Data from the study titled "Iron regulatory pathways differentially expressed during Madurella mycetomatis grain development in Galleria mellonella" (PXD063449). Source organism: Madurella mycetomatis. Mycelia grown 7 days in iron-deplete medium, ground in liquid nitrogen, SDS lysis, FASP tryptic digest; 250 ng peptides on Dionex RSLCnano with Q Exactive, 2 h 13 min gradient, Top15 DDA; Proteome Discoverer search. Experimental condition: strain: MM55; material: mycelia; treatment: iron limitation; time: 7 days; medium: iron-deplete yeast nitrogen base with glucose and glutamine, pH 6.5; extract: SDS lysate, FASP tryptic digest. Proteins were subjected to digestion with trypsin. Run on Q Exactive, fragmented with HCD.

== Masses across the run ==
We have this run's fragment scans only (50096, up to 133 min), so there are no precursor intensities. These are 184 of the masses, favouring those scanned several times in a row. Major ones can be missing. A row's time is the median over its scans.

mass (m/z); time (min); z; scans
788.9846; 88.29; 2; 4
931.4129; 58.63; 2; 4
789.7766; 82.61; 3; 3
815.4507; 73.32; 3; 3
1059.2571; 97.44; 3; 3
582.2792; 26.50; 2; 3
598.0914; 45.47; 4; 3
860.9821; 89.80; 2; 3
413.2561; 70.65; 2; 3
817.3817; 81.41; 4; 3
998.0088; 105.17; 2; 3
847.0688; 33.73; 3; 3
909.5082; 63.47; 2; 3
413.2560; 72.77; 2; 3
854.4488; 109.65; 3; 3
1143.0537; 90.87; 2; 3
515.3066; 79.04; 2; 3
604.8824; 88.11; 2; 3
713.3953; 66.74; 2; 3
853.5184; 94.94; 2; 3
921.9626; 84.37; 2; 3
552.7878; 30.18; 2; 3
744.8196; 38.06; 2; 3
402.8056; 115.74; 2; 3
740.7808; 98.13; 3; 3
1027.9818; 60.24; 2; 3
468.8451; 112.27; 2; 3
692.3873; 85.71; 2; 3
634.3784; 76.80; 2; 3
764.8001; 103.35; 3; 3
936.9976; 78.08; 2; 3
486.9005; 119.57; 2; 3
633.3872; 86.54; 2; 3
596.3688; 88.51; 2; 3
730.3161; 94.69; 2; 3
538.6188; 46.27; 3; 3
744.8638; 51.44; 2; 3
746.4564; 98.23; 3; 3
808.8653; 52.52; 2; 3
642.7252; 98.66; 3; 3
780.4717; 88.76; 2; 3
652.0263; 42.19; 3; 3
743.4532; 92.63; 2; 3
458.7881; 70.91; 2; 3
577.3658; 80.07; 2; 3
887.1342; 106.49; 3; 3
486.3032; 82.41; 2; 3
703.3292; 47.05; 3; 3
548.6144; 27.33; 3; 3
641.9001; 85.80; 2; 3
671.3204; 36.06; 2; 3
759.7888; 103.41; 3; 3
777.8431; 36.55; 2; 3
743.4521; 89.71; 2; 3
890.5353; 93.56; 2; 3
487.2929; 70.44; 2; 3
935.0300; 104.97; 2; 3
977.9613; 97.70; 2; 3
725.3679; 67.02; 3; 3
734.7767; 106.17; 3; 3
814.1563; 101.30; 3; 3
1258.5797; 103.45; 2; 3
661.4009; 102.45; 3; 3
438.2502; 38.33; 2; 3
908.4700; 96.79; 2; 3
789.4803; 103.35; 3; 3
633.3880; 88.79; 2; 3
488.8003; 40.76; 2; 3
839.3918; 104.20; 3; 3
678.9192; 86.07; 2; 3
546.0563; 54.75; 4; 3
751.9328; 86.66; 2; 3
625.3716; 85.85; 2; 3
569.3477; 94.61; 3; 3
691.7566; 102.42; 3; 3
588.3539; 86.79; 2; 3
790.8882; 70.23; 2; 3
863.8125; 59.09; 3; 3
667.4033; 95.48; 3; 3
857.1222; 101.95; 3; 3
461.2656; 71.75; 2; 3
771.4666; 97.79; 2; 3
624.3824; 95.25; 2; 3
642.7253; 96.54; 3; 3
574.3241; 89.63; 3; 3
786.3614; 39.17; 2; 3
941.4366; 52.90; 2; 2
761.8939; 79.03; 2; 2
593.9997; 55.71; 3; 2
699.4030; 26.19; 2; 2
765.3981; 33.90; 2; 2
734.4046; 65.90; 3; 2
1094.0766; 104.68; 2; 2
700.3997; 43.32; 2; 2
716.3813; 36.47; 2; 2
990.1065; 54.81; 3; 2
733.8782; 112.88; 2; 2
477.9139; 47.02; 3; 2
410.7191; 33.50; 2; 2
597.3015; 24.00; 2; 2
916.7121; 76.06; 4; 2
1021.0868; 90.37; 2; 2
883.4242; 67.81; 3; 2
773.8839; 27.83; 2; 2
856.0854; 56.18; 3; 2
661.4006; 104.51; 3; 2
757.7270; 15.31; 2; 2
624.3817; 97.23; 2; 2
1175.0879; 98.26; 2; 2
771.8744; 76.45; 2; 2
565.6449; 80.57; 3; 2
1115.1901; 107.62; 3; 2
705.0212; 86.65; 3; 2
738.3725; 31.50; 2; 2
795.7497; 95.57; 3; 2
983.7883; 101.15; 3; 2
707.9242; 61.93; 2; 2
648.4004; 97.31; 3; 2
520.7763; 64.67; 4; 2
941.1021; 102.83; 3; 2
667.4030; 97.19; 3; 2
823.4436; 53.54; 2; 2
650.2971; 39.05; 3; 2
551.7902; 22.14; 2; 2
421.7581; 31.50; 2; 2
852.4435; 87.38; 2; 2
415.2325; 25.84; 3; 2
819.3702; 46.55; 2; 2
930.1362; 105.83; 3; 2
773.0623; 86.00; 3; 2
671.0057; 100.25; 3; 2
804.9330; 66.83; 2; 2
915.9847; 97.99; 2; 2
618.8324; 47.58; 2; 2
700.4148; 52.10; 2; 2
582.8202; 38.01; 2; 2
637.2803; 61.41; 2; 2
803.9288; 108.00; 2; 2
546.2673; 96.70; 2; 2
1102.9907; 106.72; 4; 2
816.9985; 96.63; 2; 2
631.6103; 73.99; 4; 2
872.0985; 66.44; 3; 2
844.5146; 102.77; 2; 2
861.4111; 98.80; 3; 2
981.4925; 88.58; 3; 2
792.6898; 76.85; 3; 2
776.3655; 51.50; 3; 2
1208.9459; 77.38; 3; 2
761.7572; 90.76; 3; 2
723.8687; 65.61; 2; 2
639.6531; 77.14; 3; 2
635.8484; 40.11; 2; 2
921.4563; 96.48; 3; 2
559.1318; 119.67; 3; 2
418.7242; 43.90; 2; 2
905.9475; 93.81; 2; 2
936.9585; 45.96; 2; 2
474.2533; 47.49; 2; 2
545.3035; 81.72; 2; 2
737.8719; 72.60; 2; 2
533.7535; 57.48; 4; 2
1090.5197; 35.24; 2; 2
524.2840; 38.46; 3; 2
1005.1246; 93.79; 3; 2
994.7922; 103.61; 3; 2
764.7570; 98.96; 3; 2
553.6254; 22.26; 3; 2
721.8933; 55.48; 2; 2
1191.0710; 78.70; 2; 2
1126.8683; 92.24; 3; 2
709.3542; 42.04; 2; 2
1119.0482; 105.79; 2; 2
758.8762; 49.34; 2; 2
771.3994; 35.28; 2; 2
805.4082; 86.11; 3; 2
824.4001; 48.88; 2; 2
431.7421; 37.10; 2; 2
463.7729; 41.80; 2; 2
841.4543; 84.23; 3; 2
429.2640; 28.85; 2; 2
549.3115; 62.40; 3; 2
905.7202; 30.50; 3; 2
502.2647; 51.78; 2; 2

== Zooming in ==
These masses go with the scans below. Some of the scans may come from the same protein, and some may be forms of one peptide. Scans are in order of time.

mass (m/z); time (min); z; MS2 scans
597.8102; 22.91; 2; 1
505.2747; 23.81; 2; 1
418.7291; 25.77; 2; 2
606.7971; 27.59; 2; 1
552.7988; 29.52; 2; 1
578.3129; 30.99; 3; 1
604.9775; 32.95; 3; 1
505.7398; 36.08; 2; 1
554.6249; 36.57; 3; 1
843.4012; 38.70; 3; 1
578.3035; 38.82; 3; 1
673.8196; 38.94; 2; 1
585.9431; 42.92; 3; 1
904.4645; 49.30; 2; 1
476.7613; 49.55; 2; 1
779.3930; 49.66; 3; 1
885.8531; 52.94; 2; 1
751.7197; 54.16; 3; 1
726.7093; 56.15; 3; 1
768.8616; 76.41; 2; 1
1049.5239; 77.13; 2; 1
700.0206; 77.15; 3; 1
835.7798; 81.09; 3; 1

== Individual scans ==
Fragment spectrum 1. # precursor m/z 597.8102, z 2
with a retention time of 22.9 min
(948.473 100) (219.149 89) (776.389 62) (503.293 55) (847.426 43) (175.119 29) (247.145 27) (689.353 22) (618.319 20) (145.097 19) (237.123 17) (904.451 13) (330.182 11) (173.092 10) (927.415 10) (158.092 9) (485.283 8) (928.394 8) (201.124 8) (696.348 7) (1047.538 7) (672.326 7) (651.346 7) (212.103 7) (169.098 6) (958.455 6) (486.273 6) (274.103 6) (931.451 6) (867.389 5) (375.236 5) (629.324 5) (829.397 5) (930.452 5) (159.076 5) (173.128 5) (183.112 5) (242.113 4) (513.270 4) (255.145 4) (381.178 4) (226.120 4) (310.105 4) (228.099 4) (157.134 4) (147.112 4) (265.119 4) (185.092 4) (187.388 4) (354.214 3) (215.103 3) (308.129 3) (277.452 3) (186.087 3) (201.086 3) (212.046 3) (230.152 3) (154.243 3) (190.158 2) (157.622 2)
Proposed peptide: FVTASADQTVR
Confidence in the match: confident
Not ruled out: nothing close
Source protein: Actin-interacting protein 1 (MMYC01_207868, A0A175VVU2)
Fragment annotation: 145.097 int. TA-28, 158.092 y1-17, 159.076 int. AS, 173.092 int. TA, 173.128 int. VT-28, 175.119 y1, 183.112 int. VT-18, 201.124 int. VT, 219.149 a2, 247.145 b2, 274.103 int. SAD, 330.182 b3-18, 375.236 y3, 485.283 y4-18, 486.273 y4-17, 503.293 y4, 618.319 y5, 672.326 y6-17, 689.353 y6, 776.389 y7, 847.426 y8, 930.452 y9-18, 931.451 y9-17, 948.473 y9, 1047.538 y10

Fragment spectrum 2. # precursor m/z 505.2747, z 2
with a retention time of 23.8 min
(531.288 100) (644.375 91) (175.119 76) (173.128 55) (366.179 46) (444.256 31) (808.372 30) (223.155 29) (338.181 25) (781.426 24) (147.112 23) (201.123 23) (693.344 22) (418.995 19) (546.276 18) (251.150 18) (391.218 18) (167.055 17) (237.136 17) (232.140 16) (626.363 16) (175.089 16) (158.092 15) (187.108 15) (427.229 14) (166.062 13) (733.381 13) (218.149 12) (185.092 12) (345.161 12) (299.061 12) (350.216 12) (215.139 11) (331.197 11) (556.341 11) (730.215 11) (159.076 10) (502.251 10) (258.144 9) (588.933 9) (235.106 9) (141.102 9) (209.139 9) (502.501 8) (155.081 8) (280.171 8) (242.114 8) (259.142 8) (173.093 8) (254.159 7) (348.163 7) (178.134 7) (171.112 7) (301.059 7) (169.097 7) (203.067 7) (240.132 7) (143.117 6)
Proposed peptide: (ac)-SVHISPATR
Confidence in the match: confident
Not ruled out: nothing close
Source protein: Actin-interacting protein 1 (MMYC01_207868, A0A175VVU2)
Fragment annotation: 141.102 int. PA-28, 155.081 int. AT-18, 158.092 y1-17, 169.097 int. PA, 173.093 int. AT, 175.119 y1, 185.092 int. SP, 201.123 a2, 209.139 int. VH-28, 223.155 int. HI-28, 237.136 int. VH, 240.132 b4^2, 251.150 int. HI, 259.142 y2-17, 338.181 a3, 348.163 b3-18, 350.216 int. VHI, 366.179 b3, 391.218 y7^2, 427.229 y4-17, 444.256 y4, 531.288 y5, 626.363 y6-18, 644.375 y6, 781.426 y7

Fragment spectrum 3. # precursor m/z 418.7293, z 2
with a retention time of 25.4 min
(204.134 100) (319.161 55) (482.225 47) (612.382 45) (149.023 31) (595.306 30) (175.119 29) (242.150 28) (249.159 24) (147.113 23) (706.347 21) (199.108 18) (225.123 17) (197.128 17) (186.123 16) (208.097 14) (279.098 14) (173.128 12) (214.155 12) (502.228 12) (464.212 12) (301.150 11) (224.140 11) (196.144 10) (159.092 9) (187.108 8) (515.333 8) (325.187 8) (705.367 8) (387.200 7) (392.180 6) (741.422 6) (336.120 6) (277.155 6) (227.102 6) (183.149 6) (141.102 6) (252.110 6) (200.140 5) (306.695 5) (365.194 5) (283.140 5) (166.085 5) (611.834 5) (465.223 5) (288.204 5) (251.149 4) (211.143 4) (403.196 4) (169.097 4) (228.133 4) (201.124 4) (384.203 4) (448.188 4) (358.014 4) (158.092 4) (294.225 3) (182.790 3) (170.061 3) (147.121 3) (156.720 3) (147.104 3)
Proposed peptide: IQLYDGK
Confidence in the match: confident
Not ruled out: nothing close
Source protein: Actin-interacting protein 1 (MMYC01_207868, A0A175VVU2)
Fragment annotation: 147.113 y1, 186.123 y2-18, 187.108 y2-17, 204.134 y2, 214.155 a2, 224.140 b2-18, 225.123 b2-17, 242.150 b2, 249.159 int. LY-28, 277.155 int. LY, 279.098 int. YD, 301.150 y3-18, 319.161 y3, 336.120 int. YDG, 392.180 int. LYD, 464.212 y4-18, 482.225 y4, 595.306 y5, 706.347 y6-17

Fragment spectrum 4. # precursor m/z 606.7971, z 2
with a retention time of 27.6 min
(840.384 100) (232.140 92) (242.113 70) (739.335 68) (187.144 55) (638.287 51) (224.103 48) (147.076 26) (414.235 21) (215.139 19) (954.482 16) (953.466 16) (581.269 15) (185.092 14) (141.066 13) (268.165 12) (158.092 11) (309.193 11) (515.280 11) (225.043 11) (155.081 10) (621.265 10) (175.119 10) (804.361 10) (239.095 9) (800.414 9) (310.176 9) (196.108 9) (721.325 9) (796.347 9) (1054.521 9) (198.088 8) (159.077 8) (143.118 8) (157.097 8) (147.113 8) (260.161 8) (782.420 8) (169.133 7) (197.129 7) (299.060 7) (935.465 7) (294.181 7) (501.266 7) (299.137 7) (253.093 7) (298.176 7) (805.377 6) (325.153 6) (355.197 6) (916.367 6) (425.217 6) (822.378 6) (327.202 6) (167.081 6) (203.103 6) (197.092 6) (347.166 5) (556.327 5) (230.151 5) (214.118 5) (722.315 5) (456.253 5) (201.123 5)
Proposed peptide: GTTLTTGSFDGR
Confidence in the match: confident
Not ruled out: nothing close
Source protein: Actin-interacting protein 1 (MMYC01_207868, A0A175VVU2)
Fragment annotation: 141.066 b2-18, 158.092 y1-17, 159.077 b2, 175.119 y1, 185.092 int. TT-18, 187.144 int. TL-28, 197.129 int. TL-18, 203.103 int. TT, 215.139 int. TL, 232.140 y2, 242.113 b3-18, 347.166 y3, 355.197 b4-18, 581.269 y5, 621.265 y6-17, 638.287 y6, 721.325 y7-18, 722.315 y7-17, 739.335 y7, 822.378 y8-18, 840.384 y8, 935.465 y9-18, 953.466 y9, 1054.521 y10

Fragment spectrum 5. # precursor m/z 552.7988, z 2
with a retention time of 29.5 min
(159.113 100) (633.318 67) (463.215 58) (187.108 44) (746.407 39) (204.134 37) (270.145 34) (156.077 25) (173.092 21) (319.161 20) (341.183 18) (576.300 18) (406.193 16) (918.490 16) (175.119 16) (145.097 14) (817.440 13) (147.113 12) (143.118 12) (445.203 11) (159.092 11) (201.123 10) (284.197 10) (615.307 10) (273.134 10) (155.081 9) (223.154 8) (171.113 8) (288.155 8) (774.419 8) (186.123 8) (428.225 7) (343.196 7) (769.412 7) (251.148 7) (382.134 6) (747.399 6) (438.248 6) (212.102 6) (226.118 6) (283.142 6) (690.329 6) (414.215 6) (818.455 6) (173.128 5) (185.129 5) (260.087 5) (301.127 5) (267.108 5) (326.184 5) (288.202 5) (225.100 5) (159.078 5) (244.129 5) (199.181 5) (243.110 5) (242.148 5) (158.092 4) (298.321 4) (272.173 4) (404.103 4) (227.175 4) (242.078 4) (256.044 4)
Proposed peptide: SVTALGIGSDGK
Confidence in the match: confident
Not ruled out: nothing close
Source protein: Actin-interacting protein 1 (MMYC01_207868, A0A175VVU2)
Fragment annotation: 143.118 int. LG-28, 145.097 int. TA-28, 147.113 y1, 155.081 int. TA-18, 159.113 a2, 171.113 int. LG, 173.092 int. TA, 173.128 int. VT-28, 185.129 int. AL, 186.123 y2-18, 187.108 b2, 201.123 int. VT, 204.134 y2, 242.078 int. GSD-18, 242.148 int. ALG, 260.087 int. GSD, 270.145 b3-18, 284.197 int. LGI, 288.155 b3, 319.161 y3, 341.183 b4-18, 343.196 int. TALG, 406.193 y4, 445.203 y5-18, 463.215 y5, 576.300 y6, 615.307 y7-18, 633.318 y7, 746.407 y8, 817.440 y9, 918.490 y10

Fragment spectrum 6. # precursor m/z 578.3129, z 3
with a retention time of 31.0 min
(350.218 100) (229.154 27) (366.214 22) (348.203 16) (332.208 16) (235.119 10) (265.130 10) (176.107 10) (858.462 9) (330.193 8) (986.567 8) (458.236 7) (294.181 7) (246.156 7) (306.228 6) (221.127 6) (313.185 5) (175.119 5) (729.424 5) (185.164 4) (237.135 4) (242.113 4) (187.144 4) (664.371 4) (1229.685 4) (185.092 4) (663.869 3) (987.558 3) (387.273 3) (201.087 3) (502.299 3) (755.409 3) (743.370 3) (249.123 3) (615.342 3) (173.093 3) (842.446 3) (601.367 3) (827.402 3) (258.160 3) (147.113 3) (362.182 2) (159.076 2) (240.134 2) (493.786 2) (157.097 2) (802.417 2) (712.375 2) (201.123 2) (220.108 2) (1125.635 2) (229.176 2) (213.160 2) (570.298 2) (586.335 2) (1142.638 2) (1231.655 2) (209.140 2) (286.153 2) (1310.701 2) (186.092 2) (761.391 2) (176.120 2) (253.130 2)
Proposed peptide: FTGTPSGVKEQVDIVR
Confidence in the match: confident
Not ruled out: nothing close
Source protein: D-lactate dehydrogenase (cytochrome) (MMYC01_208173, A0A175VVR3)
Fragment annotation: 175.119 y1, 221.127 a2, 249.123 b2, 387.273 y3, 493.786 y8^2, 502.299 y4, 601.367 y5, 615.342 y11^2, 663.869 y12^2, 664.371 y12^2 13C, 729.424 y6, 858.462 y7, 986.567 y8, 1125.635 y10-17, 1142.638 y10, 1229.685 y11

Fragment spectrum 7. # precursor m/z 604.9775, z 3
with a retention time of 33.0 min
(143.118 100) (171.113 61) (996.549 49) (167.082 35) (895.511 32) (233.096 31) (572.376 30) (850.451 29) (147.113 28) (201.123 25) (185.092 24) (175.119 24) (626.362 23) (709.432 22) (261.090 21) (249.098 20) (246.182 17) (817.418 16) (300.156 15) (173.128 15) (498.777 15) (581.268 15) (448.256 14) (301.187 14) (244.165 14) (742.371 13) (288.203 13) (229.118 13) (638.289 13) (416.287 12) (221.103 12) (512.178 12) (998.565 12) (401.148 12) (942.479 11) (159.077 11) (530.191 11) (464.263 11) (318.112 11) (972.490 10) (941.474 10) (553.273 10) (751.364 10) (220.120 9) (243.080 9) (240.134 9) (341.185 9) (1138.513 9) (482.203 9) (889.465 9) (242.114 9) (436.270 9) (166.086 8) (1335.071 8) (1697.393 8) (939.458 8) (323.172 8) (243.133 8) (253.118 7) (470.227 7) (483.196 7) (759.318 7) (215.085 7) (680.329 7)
Proposed peptide: AVEMEGTVTGEHGVGLVK
Confidence in the match: confident
Not ruled out: nothing close
Source protein: D-lactate dehydrogenase (cytochrome) (MMYC01_208173, A0A175VVR3)
Fragment annotation: 143.118 a2, 147.113 y1, 171.113 b2, 246.182 y2, 300.156 b3, 318.112 int. MEG, 416.287 y4, 448.256 y9^2, 498.777 y10^2, 572.376 y6, 709.432 y7, 895.511 y9, 996.549 y10

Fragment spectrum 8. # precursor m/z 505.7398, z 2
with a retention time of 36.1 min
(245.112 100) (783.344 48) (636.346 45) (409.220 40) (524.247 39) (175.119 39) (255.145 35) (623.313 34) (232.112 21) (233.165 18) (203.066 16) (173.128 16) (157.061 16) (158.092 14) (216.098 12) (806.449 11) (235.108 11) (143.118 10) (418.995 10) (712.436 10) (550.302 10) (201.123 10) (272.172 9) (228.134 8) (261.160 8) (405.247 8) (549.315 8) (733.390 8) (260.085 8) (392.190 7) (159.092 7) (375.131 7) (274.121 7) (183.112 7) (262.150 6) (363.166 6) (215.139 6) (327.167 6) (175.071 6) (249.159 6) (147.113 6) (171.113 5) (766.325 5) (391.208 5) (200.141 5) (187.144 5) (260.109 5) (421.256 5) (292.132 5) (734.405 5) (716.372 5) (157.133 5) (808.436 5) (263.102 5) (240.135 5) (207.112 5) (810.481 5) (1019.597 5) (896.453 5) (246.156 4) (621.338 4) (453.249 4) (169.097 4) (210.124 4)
Proposed peptide: GGIC(cam)VDFSR
Confidence in the match: confident
Not ruled out: nothing close
Source protein: D-lactate dehydrogenase (cytochrome) (MMYC01_208173, A0A175VVR3)
Fragment annotation: 158.092 y1-17, 175.119 y1, 200.141 a3, 210.124 b3-18, 228.134 b3, 262.150 y2, 375.131 int. C(cam)VD, 391.208 y3-18, 392.190 y3-17, 409.220 y3, 524.247 y4, 623.313 y5, 766.325 y6-17, 783.344 y6

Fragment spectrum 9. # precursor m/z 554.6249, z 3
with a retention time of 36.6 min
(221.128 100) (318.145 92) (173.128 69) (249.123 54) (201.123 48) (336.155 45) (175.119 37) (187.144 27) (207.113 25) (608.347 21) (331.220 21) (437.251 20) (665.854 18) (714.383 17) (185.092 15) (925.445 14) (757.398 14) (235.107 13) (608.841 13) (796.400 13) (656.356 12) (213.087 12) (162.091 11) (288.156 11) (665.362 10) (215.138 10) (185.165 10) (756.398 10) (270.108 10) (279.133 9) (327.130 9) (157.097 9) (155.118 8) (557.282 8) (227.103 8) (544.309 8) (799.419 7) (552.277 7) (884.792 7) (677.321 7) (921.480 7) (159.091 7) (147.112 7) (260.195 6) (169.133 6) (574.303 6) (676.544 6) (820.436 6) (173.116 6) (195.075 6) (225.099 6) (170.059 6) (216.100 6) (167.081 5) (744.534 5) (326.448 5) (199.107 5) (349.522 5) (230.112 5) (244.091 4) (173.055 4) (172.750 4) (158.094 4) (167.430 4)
Proposed peptide: FSPDGATLVTVGADRR
Confidence in the match: confident
Not ruled out: nothing close
Source protein: Actin-interacting protein 1 (MMYC01_207868, A0A175VVU2)
Fragment annotation: 158.094 y1-17, 175.119 y1, 207.113 a2, 230.112 int. GAT, 235.107 b2, 244.091 int. DGA, 270.108 int. PDG, 331.220 y2, 437.251 y8^2, 544.309 y10^2, 557.282 y5-17, 574.303 y5, 608.347 y12^2, 656.356 y6-17, 665.854 y13^2, 714.383 y14^2, 756.398 y7-18, 757.398 y7-17

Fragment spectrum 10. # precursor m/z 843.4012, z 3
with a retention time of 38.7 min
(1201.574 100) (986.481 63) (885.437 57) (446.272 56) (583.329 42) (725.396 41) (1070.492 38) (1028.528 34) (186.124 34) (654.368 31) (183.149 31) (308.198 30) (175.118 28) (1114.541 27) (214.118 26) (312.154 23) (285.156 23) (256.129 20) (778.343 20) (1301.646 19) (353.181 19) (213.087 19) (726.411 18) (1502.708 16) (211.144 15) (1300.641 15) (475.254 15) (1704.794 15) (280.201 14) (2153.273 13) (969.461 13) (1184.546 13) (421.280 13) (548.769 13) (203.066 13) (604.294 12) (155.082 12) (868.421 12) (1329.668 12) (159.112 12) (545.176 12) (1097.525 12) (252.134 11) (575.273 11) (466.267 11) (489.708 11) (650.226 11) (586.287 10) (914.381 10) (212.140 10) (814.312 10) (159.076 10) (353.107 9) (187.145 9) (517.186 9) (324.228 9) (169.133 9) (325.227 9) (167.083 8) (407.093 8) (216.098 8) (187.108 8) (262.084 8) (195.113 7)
Proposed peptide: TGPPILSSASDSDVSQTC(cam)AAHGLTR
Confidence in the match: fairly confident
Not ruled out: nothing close
Source protein: Cytidine deaminase (MMYC01_200541, A0A175WGD5)
Fragment annotation: 155.082 int. GP, 159.076 b2, 159.112 int. VS-28, 175.118 y1, 183.149 int. PI-28, 186.124 y3-18^2, 187.108 int. VS, 195.113 int. PP, 203.066 int. SD, 211.144 int. PI, 216.098 int. SQ, 252.134 int. GPP, 256.129 b3, 262.084 int. TC(cam), 308.198 int. PPI, 324.228 int. PIL, 353.181 b4, 421.280 int. PPIL, 446.272 y4, 466.267 b5, 548.769 y10-18^2, 583.329 y5, 654.368 y6, 725.396 y7, 885.437 y8, 969.461 y9-17, 986.481 y9, 1070.492 b22^2, 1097.525 y10-17, 1114.541 y10, 1184.546 y11-17, 1201.574 y11, 1300.641 y12, 1301.646 y12 13C, 1502.708 y14

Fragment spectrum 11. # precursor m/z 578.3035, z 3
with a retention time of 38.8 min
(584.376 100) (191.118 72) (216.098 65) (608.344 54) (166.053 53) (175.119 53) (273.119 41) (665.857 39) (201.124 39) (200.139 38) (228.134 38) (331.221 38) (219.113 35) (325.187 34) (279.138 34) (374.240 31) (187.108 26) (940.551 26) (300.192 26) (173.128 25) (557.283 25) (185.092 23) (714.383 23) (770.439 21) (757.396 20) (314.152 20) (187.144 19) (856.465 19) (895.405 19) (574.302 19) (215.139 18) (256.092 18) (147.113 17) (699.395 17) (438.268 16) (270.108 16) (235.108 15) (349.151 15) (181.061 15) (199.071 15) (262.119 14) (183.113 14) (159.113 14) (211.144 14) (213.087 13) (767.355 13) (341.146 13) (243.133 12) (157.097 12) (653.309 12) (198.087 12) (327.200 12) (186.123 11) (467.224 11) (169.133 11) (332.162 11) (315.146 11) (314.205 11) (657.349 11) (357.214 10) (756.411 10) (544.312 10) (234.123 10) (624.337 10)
Against scan 9, the neutral mass is about 71.04 Da heavier. The peaks in common include scan 9's y1, y2, y5, y10^2, y12^2, y13^2 and y14^2.
Proposed peptide: AFSPDGATLVTVGADRR
Confidence in the match: confident
Not ruled out: nothing close
Source protein: Actin-interacting protein 1 (MMYC01_207868, A0A175VVU2)
Fragment annotation: 175.119 y1, 191.118 a2, 219.113 b2, 228.134 int. VGA, 270.108 int. PDG, 300.192 int. VTV, 314.152 int. FSP-18, 314.205 int. TLV, 331.221 y2, 332.162 int. FSP, 341.146 int. PDGA, 357.214 int. VTVG, 544.312 y10^2, 557.283 y5-17, 574.302 y5, 608.344 y12^2, 657.349 y13-17^2, 665.857 y13^2, 714.383 y14^2, 756.411 y7-18, 757.396 y7-17, 856.465 y8-17

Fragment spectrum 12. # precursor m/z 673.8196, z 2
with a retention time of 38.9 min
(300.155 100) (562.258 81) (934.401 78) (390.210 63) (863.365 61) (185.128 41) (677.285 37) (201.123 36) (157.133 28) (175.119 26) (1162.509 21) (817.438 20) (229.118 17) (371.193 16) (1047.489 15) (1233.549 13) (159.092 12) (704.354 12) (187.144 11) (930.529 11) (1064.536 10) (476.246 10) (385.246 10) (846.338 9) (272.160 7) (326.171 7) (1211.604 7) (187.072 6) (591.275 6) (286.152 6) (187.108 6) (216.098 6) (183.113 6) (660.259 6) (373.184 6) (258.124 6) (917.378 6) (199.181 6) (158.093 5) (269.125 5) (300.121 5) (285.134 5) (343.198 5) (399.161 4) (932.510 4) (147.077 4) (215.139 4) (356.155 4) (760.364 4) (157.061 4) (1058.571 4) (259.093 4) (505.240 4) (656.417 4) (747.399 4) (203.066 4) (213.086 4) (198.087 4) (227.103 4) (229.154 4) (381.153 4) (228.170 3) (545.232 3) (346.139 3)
Proposed peptide: IADIAWDGDSQR
Confidence in the match: confident
Not ruled out: nothing close
Source protein: Actin-interacting protein 1 (MMYC01_207868, A0A175VVU2)
Fragment annotation: 157.133 a2, 158.093 y1-17, 159.092 imm. W, 175.119 y1, 185.128 b2, 187.072 int. AD, 198.087 int. SQ-18, 201.123 int. DI-28, 203.066 int. DS, 216.098 int. SQ, 229.118 int. DI, 258.124 int. AW, 272.160 a3, 286.152 y2-17, 300.155 b3, 371.193 int. ADIA, 373.184 y3-17, 390.210 y3, 505.240 y4, 545.232 y5-17, 562.258 y5, 660.259 y6-17, 677.285 y6, 846.338 y7-17, 863.365 y7, 917.378 y8-17, 934.401 y8, 1047.489 y9, 1162.509 y10, 1233.549 y11

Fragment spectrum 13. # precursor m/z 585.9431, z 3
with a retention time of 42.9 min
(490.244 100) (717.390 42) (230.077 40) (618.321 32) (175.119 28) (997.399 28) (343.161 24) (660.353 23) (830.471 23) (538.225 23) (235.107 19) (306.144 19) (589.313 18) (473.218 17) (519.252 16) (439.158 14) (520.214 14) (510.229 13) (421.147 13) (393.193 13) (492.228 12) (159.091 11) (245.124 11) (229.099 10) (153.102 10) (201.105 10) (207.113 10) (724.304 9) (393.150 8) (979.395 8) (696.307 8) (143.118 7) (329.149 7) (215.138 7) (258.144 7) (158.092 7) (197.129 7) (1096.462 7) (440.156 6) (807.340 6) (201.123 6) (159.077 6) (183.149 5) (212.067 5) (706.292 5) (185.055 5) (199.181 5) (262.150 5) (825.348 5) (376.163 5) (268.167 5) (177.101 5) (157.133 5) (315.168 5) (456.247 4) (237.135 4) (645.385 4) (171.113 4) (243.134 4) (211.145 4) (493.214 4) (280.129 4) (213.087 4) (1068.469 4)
Proposed peptide: EGDHVWTGDVAVPMSR
Confidence in the match: confident
Not ruled out: nothing close
Source protein: D-lactate dehydrogenase (cytochrome) (MMYC01_208173, A0A175VVR3)
Fragment annotation: 143.118 int. VA-28, 158.092 y1-17, 159.077 a2, 159.091 imm. W, 171.113 int. VA, 175.119 y1, 197.129 int. VP, 201.105 int. PM-28, 229.099 int. PM, 237.135 int. HV, 245.124 y2-17, 262.150 y2, 268.167 int. AVP, 376.163 y3-17, 393.193 y3, 421.147 b4-18, 439.158 b4, 473.218 y4-17, 490.244 y4, 510.229 a5, 520.214 b5-18, 538.225 b5, 589.313 y5, 660.353 y6, 696.307 a6, 706.292 b6-18, 724.304 b6, 807.340 b7-18, 825.348 b7, 979.395 b9-18, 997.399 b9, 1068.469 a10, 1096.462 b10
Looks chimeric with: DNLLVVGTADR/2 at m/z 586.82, with 230.077 b2, 343.161 b3, 456.247 b4, 519.252 y5, 618.321 y6, 717.390 y7, 830.471 y8

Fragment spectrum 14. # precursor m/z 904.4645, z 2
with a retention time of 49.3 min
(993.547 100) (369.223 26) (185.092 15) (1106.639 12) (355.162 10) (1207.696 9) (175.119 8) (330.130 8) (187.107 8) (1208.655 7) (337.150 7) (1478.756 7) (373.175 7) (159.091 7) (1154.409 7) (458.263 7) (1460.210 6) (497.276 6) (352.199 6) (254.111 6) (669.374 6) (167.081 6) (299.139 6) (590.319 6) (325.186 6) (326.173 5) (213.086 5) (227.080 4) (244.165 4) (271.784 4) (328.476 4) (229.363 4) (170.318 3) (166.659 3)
Proposed peptide: DVDPSSTLPLNATQPPR
Confidence in the match: confident
Not ruled out: nothing close
Source protein: D-lactate dehydrogenase (cytochrome) (MMYC01_208173, A0A175VVR3)
Fragment annotation: 167.081 int. PS-18, 175.119 y1, 185.092 int. PS, 187.107 a2, 213.086 int. DP, 325.186 int. PLN, 330.130 b3, 352.199 y3-17, 369.223 y3, 497.276 y4, 669.374 y6, 993.547 y9, 1106.639 y10, 1207.696 y11

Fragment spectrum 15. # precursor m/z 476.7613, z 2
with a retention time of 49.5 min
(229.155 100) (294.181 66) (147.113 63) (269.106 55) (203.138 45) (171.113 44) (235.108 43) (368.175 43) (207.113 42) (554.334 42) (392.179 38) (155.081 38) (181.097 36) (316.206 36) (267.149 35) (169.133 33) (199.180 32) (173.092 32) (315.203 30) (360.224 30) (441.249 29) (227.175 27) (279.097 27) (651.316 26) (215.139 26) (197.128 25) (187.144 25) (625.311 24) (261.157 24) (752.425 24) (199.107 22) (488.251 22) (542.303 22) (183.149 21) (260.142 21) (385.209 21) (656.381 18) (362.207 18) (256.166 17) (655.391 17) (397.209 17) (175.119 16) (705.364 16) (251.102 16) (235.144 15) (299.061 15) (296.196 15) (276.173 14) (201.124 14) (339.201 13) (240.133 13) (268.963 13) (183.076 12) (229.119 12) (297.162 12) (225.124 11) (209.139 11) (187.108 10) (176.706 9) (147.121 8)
Proposed peptide: EAPTLFFK
Confidence in the match: confident
Not ruled out: nothing close
Source protein: D-lactate dehydrogenase (cytochrome) (MMYC01_208173, A0A175VVR3)
Fragment annotation: 147.113 y1, 173.092 a2, 183.076 b2-18, 294.181 y2, 441.249 y3, 554.334 y4

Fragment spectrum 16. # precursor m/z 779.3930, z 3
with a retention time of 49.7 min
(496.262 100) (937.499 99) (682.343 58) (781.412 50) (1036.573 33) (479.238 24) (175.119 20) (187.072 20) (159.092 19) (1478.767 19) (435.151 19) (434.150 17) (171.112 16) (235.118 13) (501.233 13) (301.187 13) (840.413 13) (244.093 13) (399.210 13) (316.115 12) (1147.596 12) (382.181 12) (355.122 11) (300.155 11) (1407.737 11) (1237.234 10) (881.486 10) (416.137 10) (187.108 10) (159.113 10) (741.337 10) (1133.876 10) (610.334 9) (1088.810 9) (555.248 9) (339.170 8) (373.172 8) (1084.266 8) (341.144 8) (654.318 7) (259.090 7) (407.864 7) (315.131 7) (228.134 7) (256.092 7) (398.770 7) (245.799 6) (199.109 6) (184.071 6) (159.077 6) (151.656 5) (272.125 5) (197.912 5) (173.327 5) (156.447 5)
Proposed peptide: LGEEGSVSVADQQVGVVWPHSR
Confidence in the match: confident
Not ruled out: nothing close
Source protein: Actin-interacting protein 1 (MMYC01_207868, A0A175VVU2)
Fragment annotation: 159.077 int. GE-28, 159.092 imm. W, 159.113 int. SV-28, 171.112 b2, 175.119 y1, 187.072 int. GE, 187.108 int. SV, 228.134 int. QV, 235.118 int. PH, 244.093 int. DQ, 300.155 b3, 315.131 int. ADQ, 316.115 int. GEE, 373.172 int. EGSV, 382.181 y3-17, 399.210 y3, 479.238 y4-17, 496.262 y4, 555.248 b6-18, 654.318 b7-18, 682.343 y5, 741.337 b8-18, 781.412 y6, 840.413 b9-18, 937.499 y8, 1036.573 y9, 1147.596 y10-17, 1478.767 y13

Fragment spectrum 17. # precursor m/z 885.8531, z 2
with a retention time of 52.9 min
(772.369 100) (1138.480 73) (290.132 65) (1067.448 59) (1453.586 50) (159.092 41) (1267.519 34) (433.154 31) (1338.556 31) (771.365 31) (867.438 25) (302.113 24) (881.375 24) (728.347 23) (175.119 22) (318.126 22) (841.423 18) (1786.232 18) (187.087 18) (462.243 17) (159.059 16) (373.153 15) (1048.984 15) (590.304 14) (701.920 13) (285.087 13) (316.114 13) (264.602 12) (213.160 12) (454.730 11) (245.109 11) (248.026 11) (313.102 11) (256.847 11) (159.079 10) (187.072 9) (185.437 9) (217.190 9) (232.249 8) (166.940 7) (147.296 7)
Proposed peptide: MWDAEAGEC(cam)MQTWR
Confidence in the match: confident
Not ruled out: nothing close
Source protein: Actin-interacting protein 1 (MMYC01_207868, A0A175VVU2)
Fragment annotation: 159.092 imm. W, 175.119 y1, 187.072 int. DA, 290.132 a2, 302.113 int. WD, 316.114 int. DAE, 318.126 b2, 373.153 int. WDA, 433.154 b3, 462.243 y3, 590.304 y4, 881.375 y6, 1067.448 y8, 1138.480 y9, 1267.519 y10, 1338.556 y11, 1453.586 y12

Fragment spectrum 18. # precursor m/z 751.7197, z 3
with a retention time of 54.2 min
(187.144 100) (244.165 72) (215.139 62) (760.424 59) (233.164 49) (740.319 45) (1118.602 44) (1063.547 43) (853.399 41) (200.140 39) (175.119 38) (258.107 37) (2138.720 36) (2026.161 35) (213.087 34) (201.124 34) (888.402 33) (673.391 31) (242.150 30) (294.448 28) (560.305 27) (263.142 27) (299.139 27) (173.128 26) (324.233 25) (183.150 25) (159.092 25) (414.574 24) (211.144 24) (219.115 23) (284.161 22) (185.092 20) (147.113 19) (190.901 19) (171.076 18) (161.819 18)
Proposed peptide: TIQESTNNFVGTSISLTSQPK isolated at M+1
Confidence in the match: fairly confident
Not ruled out: nothing close
Source protein: Actin-interacting protein 1 (MMYC01_207868, A0A175VVU2)
Fragment annotation: 147.113 y1, 187.144 a2, 215.139 b2, 244.165 y2, 560.305 y5, 673.391 y6, 760.424 y7, 888.402 b8, 1118.602 y11

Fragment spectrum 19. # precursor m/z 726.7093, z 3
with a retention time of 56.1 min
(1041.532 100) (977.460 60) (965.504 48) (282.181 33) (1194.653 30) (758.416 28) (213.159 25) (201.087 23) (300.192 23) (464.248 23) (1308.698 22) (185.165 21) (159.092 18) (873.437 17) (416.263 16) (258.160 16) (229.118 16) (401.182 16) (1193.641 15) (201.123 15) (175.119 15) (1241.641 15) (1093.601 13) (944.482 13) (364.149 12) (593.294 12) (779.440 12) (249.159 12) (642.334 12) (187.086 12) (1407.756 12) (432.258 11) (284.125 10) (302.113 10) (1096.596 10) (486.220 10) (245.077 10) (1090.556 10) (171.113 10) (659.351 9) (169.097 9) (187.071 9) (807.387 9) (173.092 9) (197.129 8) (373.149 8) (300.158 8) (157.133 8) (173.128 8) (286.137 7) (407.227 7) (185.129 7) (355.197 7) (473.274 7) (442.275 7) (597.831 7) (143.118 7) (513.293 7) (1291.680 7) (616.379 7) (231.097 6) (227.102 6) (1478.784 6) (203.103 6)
Proposed peptide: VWDAVEAVNTKGEYAIISGR
Confidence in the match: confident
Not ruled out: nothing close
Source protein: Actin-interacting protein 1 (MMYC01_207868, A0A175VVU2)
Fragment annotation: 159.092 imm. W, 175.119 y1, 258.160 a2, 286.137 int. DAV, 300.158 int. AVE, 364.149 int. EYA, 373.149 int. WDA, 401.182 b3, 432.258 y4, 597.831 y11^2, 616.379 y6, 779.440 y7, 965.504 y9, 1093.601 y10, 1194.653 y11, 1291.680 y12-17, 1308.698 y12, 1407.756 y13, 1478.784 y14
Looks chimeric with: VLSLPADVQDQLR/2 at m/z 727.40, with 213.159 b2, 300.192 b3, 416.263 y3, 659.351 y5, 758.416 y6, 873.437 y7, 944.482 y8, 1041.532 y9, 1241.641 y11

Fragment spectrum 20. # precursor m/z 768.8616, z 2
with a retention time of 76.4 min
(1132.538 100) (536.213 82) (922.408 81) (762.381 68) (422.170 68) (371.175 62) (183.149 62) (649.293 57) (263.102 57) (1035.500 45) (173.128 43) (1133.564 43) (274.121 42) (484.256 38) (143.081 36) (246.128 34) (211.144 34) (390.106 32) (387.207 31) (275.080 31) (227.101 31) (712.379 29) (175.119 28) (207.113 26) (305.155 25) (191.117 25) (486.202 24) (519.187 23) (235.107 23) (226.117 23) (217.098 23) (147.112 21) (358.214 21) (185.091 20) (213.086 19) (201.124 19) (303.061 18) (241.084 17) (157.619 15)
Proposed peptide: AAFDPLC(cam)LLNC(cam)DK
Confidence in the match: confident
Not ruled out: nothing close
Source protein: D-lactate dehydrogenase (cytochrome) (MMYC01_208173, A0A175VVR3)
Fragment annotation: 143.081 b2, 147.112 y1, 371.175 int. PLC(cam), 387.207 int. LC(cam)L, 390.106 int. NC(cam)D, 422.170 y3, 484.256 int. PLC(cam)L, 486.202 int. DPLC(cam), 519.187 y4-17, 536.213 y4, 649.293 y5, 762.381 y6, 922.408 y7, 1035.500 y8, 1132.538 y9

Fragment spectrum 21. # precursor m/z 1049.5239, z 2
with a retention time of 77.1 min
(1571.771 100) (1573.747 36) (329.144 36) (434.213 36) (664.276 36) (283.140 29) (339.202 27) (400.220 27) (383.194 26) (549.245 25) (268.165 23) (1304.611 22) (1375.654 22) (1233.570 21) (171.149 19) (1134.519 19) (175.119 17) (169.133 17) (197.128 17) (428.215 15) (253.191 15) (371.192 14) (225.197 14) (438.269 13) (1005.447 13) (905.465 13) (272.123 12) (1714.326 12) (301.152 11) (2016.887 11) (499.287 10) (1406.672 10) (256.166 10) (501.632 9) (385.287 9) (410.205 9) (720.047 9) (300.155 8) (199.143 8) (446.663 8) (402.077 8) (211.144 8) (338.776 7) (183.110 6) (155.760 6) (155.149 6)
Proposed peptide: VVGDGVPVAAVEILDDDQMR
Confidence in the match: confident
Not ruled out: nothing close
Source protein: D-lactate dehydrogenase (cytochrome) (MMYC01_208173, A0A175VVR3)
Fragment annotation: 169.133 int. VP-28, 171.149 a2, 175.119 y1, 197.128 int. VP, 199.143 b2, 256.166 b3, 268.165 int. PVA, 272.123 int. VGD, 300.155 int. AVE, 329.144 int. VGDG, 339.202 int. PVAA, 371.192 b4, 400.220 a5, 410.205 b5-18, 428.215 b5, 434.213 y3, 438.269 int. PVAAV, 549.245 y4, 664.276 y5, 1134.519 y9, 1233.570 y10, 1304.611 y11, 1375.654 y12, 1571.771 y14

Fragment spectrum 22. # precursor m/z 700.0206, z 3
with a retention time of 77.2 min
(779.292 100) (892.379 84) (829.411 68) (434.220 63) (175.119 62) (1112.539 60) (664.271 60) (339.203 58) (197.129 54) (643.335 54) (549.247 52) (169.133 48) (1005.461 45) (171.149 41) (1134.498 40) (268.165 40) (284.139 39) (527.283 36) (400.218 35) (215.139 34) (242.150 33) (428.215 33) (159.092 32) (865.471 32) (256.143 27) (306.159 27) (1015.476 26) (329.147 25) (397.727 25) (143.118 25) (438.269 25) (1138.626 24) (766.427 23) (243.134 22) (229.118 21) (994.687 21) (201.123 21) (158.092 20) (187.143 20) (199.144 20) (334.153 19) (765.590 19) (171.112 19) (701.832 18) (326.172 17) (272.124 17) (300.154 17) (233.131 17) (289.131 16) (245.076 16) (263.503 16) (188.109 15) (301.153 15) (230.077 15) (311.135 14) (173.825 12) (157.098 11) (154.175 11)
Same neutral mass as scan 21, at another charge and at about the same time. The peaks in common include that scan's b2, b5, y1, y3, y4, y5 and y9.
Proposed peptide: VVGDGVPVAAVEILDDDQMR
Confidence in the match: confident
Not ruled out: nothing close
Source protein: D-lactate dehydrogenase (cytochrome) (MMYC01_208173, A0A175VVR3)
Fragment annotation: 158.092 y1-17, 171.149 a2, 175.119 y1, 199.144 b2, 230.077 int. GDG, 242.150 int. VAA, 268.165 int. PVA, 272.124 int. VGD, 289.131 y2-17, 300.154 int. AVE, 306.159 y2, 329.147 int. VGDG, 339.203 int. PVAA, 400.218 a5, 428.215 b5, 434.220 y3, 438.269 int. PVAAV, 527.283 b6, 549.247 y4, 664.271 y5, 779.292 y6, 865.471 b10, 892.379 y7, 1005.461 y8, 1134.498 y9

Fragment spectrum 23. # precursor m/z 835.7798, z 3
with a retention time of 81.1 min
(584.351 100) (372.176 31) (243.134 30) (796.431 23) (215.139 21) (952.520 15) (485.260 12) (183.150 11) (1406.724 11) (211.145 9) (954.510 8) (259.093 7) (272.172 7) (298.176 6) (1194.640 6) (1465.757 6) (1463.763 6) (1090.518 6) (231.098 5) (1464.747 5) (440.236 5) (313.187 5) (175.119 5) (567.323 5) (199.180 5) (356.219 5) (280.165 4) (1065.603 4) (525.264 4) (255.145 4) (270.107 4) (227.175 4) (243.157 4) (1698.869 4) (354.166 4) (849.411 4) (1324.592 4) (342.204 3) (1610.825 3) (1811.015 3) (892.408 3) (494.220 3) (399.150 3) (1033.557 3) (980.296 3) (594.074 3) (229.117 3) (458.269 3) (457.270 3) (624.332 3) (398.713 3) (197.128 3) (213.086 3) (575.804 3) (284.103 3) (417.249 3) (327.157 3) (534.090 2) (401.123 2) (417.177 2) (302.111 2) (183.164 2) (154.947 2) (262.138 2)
Proposed peptide: LEELLPLSFGPDELGVPDPSKPR
Confidence in the match: confident
Not ruled out: nothing close
Source protein: Cytidine deaminase (MMYC01_200541, A0A175WGD5)
Fragment annotation: 175.119 y1, 183.150 int. LP-28, 197.128 int. VP, 199.180 int. LL-28, 211.145 int. LP, 213.086 int. PD, 215.139 a2, 227.175 int. LL, 231.098 int. EE-28, 243.134 b2, 255.145 y2-17, 259.093 int. EE, 270.107 int. GPD, 272.172 y2, 280.165 int. PLS-18, 298.176 int. PLS, 313.187 int. PSK, 354.166 b3-18, 356.219 int. ELL, 372.176 b3, 399.150 int. GPDE, 417.177 int. FGPD, 485.260 b4, 525.264 int. PDPSK, 567.323 y5-17, 584.351 y5, 796.431 y7, 952.520 y9, 1065.603 y10, 1194.640 y11, 1406.724 y13, 1610.825 b15

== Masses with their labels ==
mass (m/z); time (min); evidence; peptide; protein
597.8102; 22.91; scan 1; FVTASADQTVR; Actin-interacting protein 1 (A0A175VVU2)
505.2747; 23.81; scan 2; (ac)-SVHISPATR; Actin-interacting protein 1 (A0A175VVU2)
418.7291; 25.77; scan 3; IQLYDGK; Actin-interacting protein 1 (A0A175VVU2)
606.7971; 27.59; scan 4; GTTLTTGSFDGR; Actin-interacting protein 1 (A0A175VVU2)
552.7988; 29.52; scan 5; SVTALGIGSDGK; Actin-interacting protein 1 (A0A175VVU2)
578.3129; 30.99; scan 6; FTGTPSGVKEQVDIVR; D-lactate dehydrogenase (cytochrome) (A0A175VVR3)
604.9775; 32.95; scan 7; AVEMEGTVTGEHGVGLVK; D-lactate dehydrogenase (cytochrome) (A0A175VVR3)
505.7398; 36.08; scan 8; GGIC(cam)VDFSR; D-lactate dehydrogenase (cytochrome) (A0A175VVR3)
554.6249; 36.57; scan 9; FSPDGATLVTVGADRR; Actin-interacting protein 1 (A0A175VVU2)
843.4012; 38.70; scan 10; TGPPILSSASDSDVSQTC(cam)AAHGLTR; Cytidine deaminase (A0A175WGD5)
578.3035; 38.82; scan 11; AFSPDGATLVTVGADRR; Actin-interacting protein 1 (A0A175VVU2)
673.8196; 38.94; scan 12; IADIAWDGDSQR; Actin-interacting protein 1 (A0A175VVU2)
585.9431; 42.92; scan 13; EGDHVWTGDVAVPMSR; D-lactate dehydrogenase (cytochrome) (A0A175VVR3)
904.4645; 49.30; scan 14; DVDPSSTLPLNATQPPR; D-lactate dehydrogenase (cytochrome) (A0A175VVR3)
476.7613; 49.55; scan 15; EAPTLFFK; D-lactate dehydrogenase (cytochrome) (A0A175VVR3)
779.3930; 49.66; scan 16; LGEEGSVSVADQQVGVVWPHSR; Actin-interacting protein 1 (A0A175VVU2)
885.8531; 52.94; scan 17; MWDAEAGEC(cam)MQTWR; Actin-interacting protein 1 (A0A175VVU2)
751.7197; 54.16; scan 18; TIQESTNNFVGTSISLTSQPK isolated at M+1; Actin-interacting protein 1 (A0A175VVU2)
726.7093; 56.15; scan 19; VWDAVEAVNTKGEYAIISGR; Actin-interacting protein 1 (A0A175VVU2)
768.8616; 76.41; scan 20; AAFDPLC(cam)LLNC(cam)DK; D-lactate dehydrogenase (cytochrome) (A0A175VVR3)
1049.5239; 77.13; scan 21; VVGDGVPVAAVEILDDDQMR; D-lactate dehydrogenase (cytochrome) (A0A175VVR3)
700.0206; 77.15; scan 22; VVGDGVPVAAVEILDDDQMR; D-lactate dehydrogenase (cytochrome) (A0A175VVR3)
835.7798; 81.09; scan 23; LEELLPLSFGPDELGVPDPSKPR; Cytidine deaminase (A0A175WGD5)

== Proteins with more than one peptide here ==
- Scans 1, 2, 3, 4, 5, 9, 11, 12, 16, 17, 18 and 19: 12 peptides of Actin-interacting protein 1 (MMYC01_207868, A0A175VVU2). These scans cover residues 95-103, 521-552, 633-656, 685-731, 765-788 and 832-852 of its 1054 residues.
- Scans 6, 7, 8, 13, 14, 15, 20, 21 and 22: 8 peptides of D-lactate dehydrogenase (cytochrome) (MMYC01_208173, A0A175VVR3). These scans cover residues 114-130, 224-232, 377-396, 410-433, 473-488, 543-560 and 581-593 of its 608 residues.
- Scans 10 and 23: 2 peptides of Cytidine deaminase (MMYC01_200541, A0A175WGD5). These scans cover residues 17-41 and 160-182 of its 186 residues.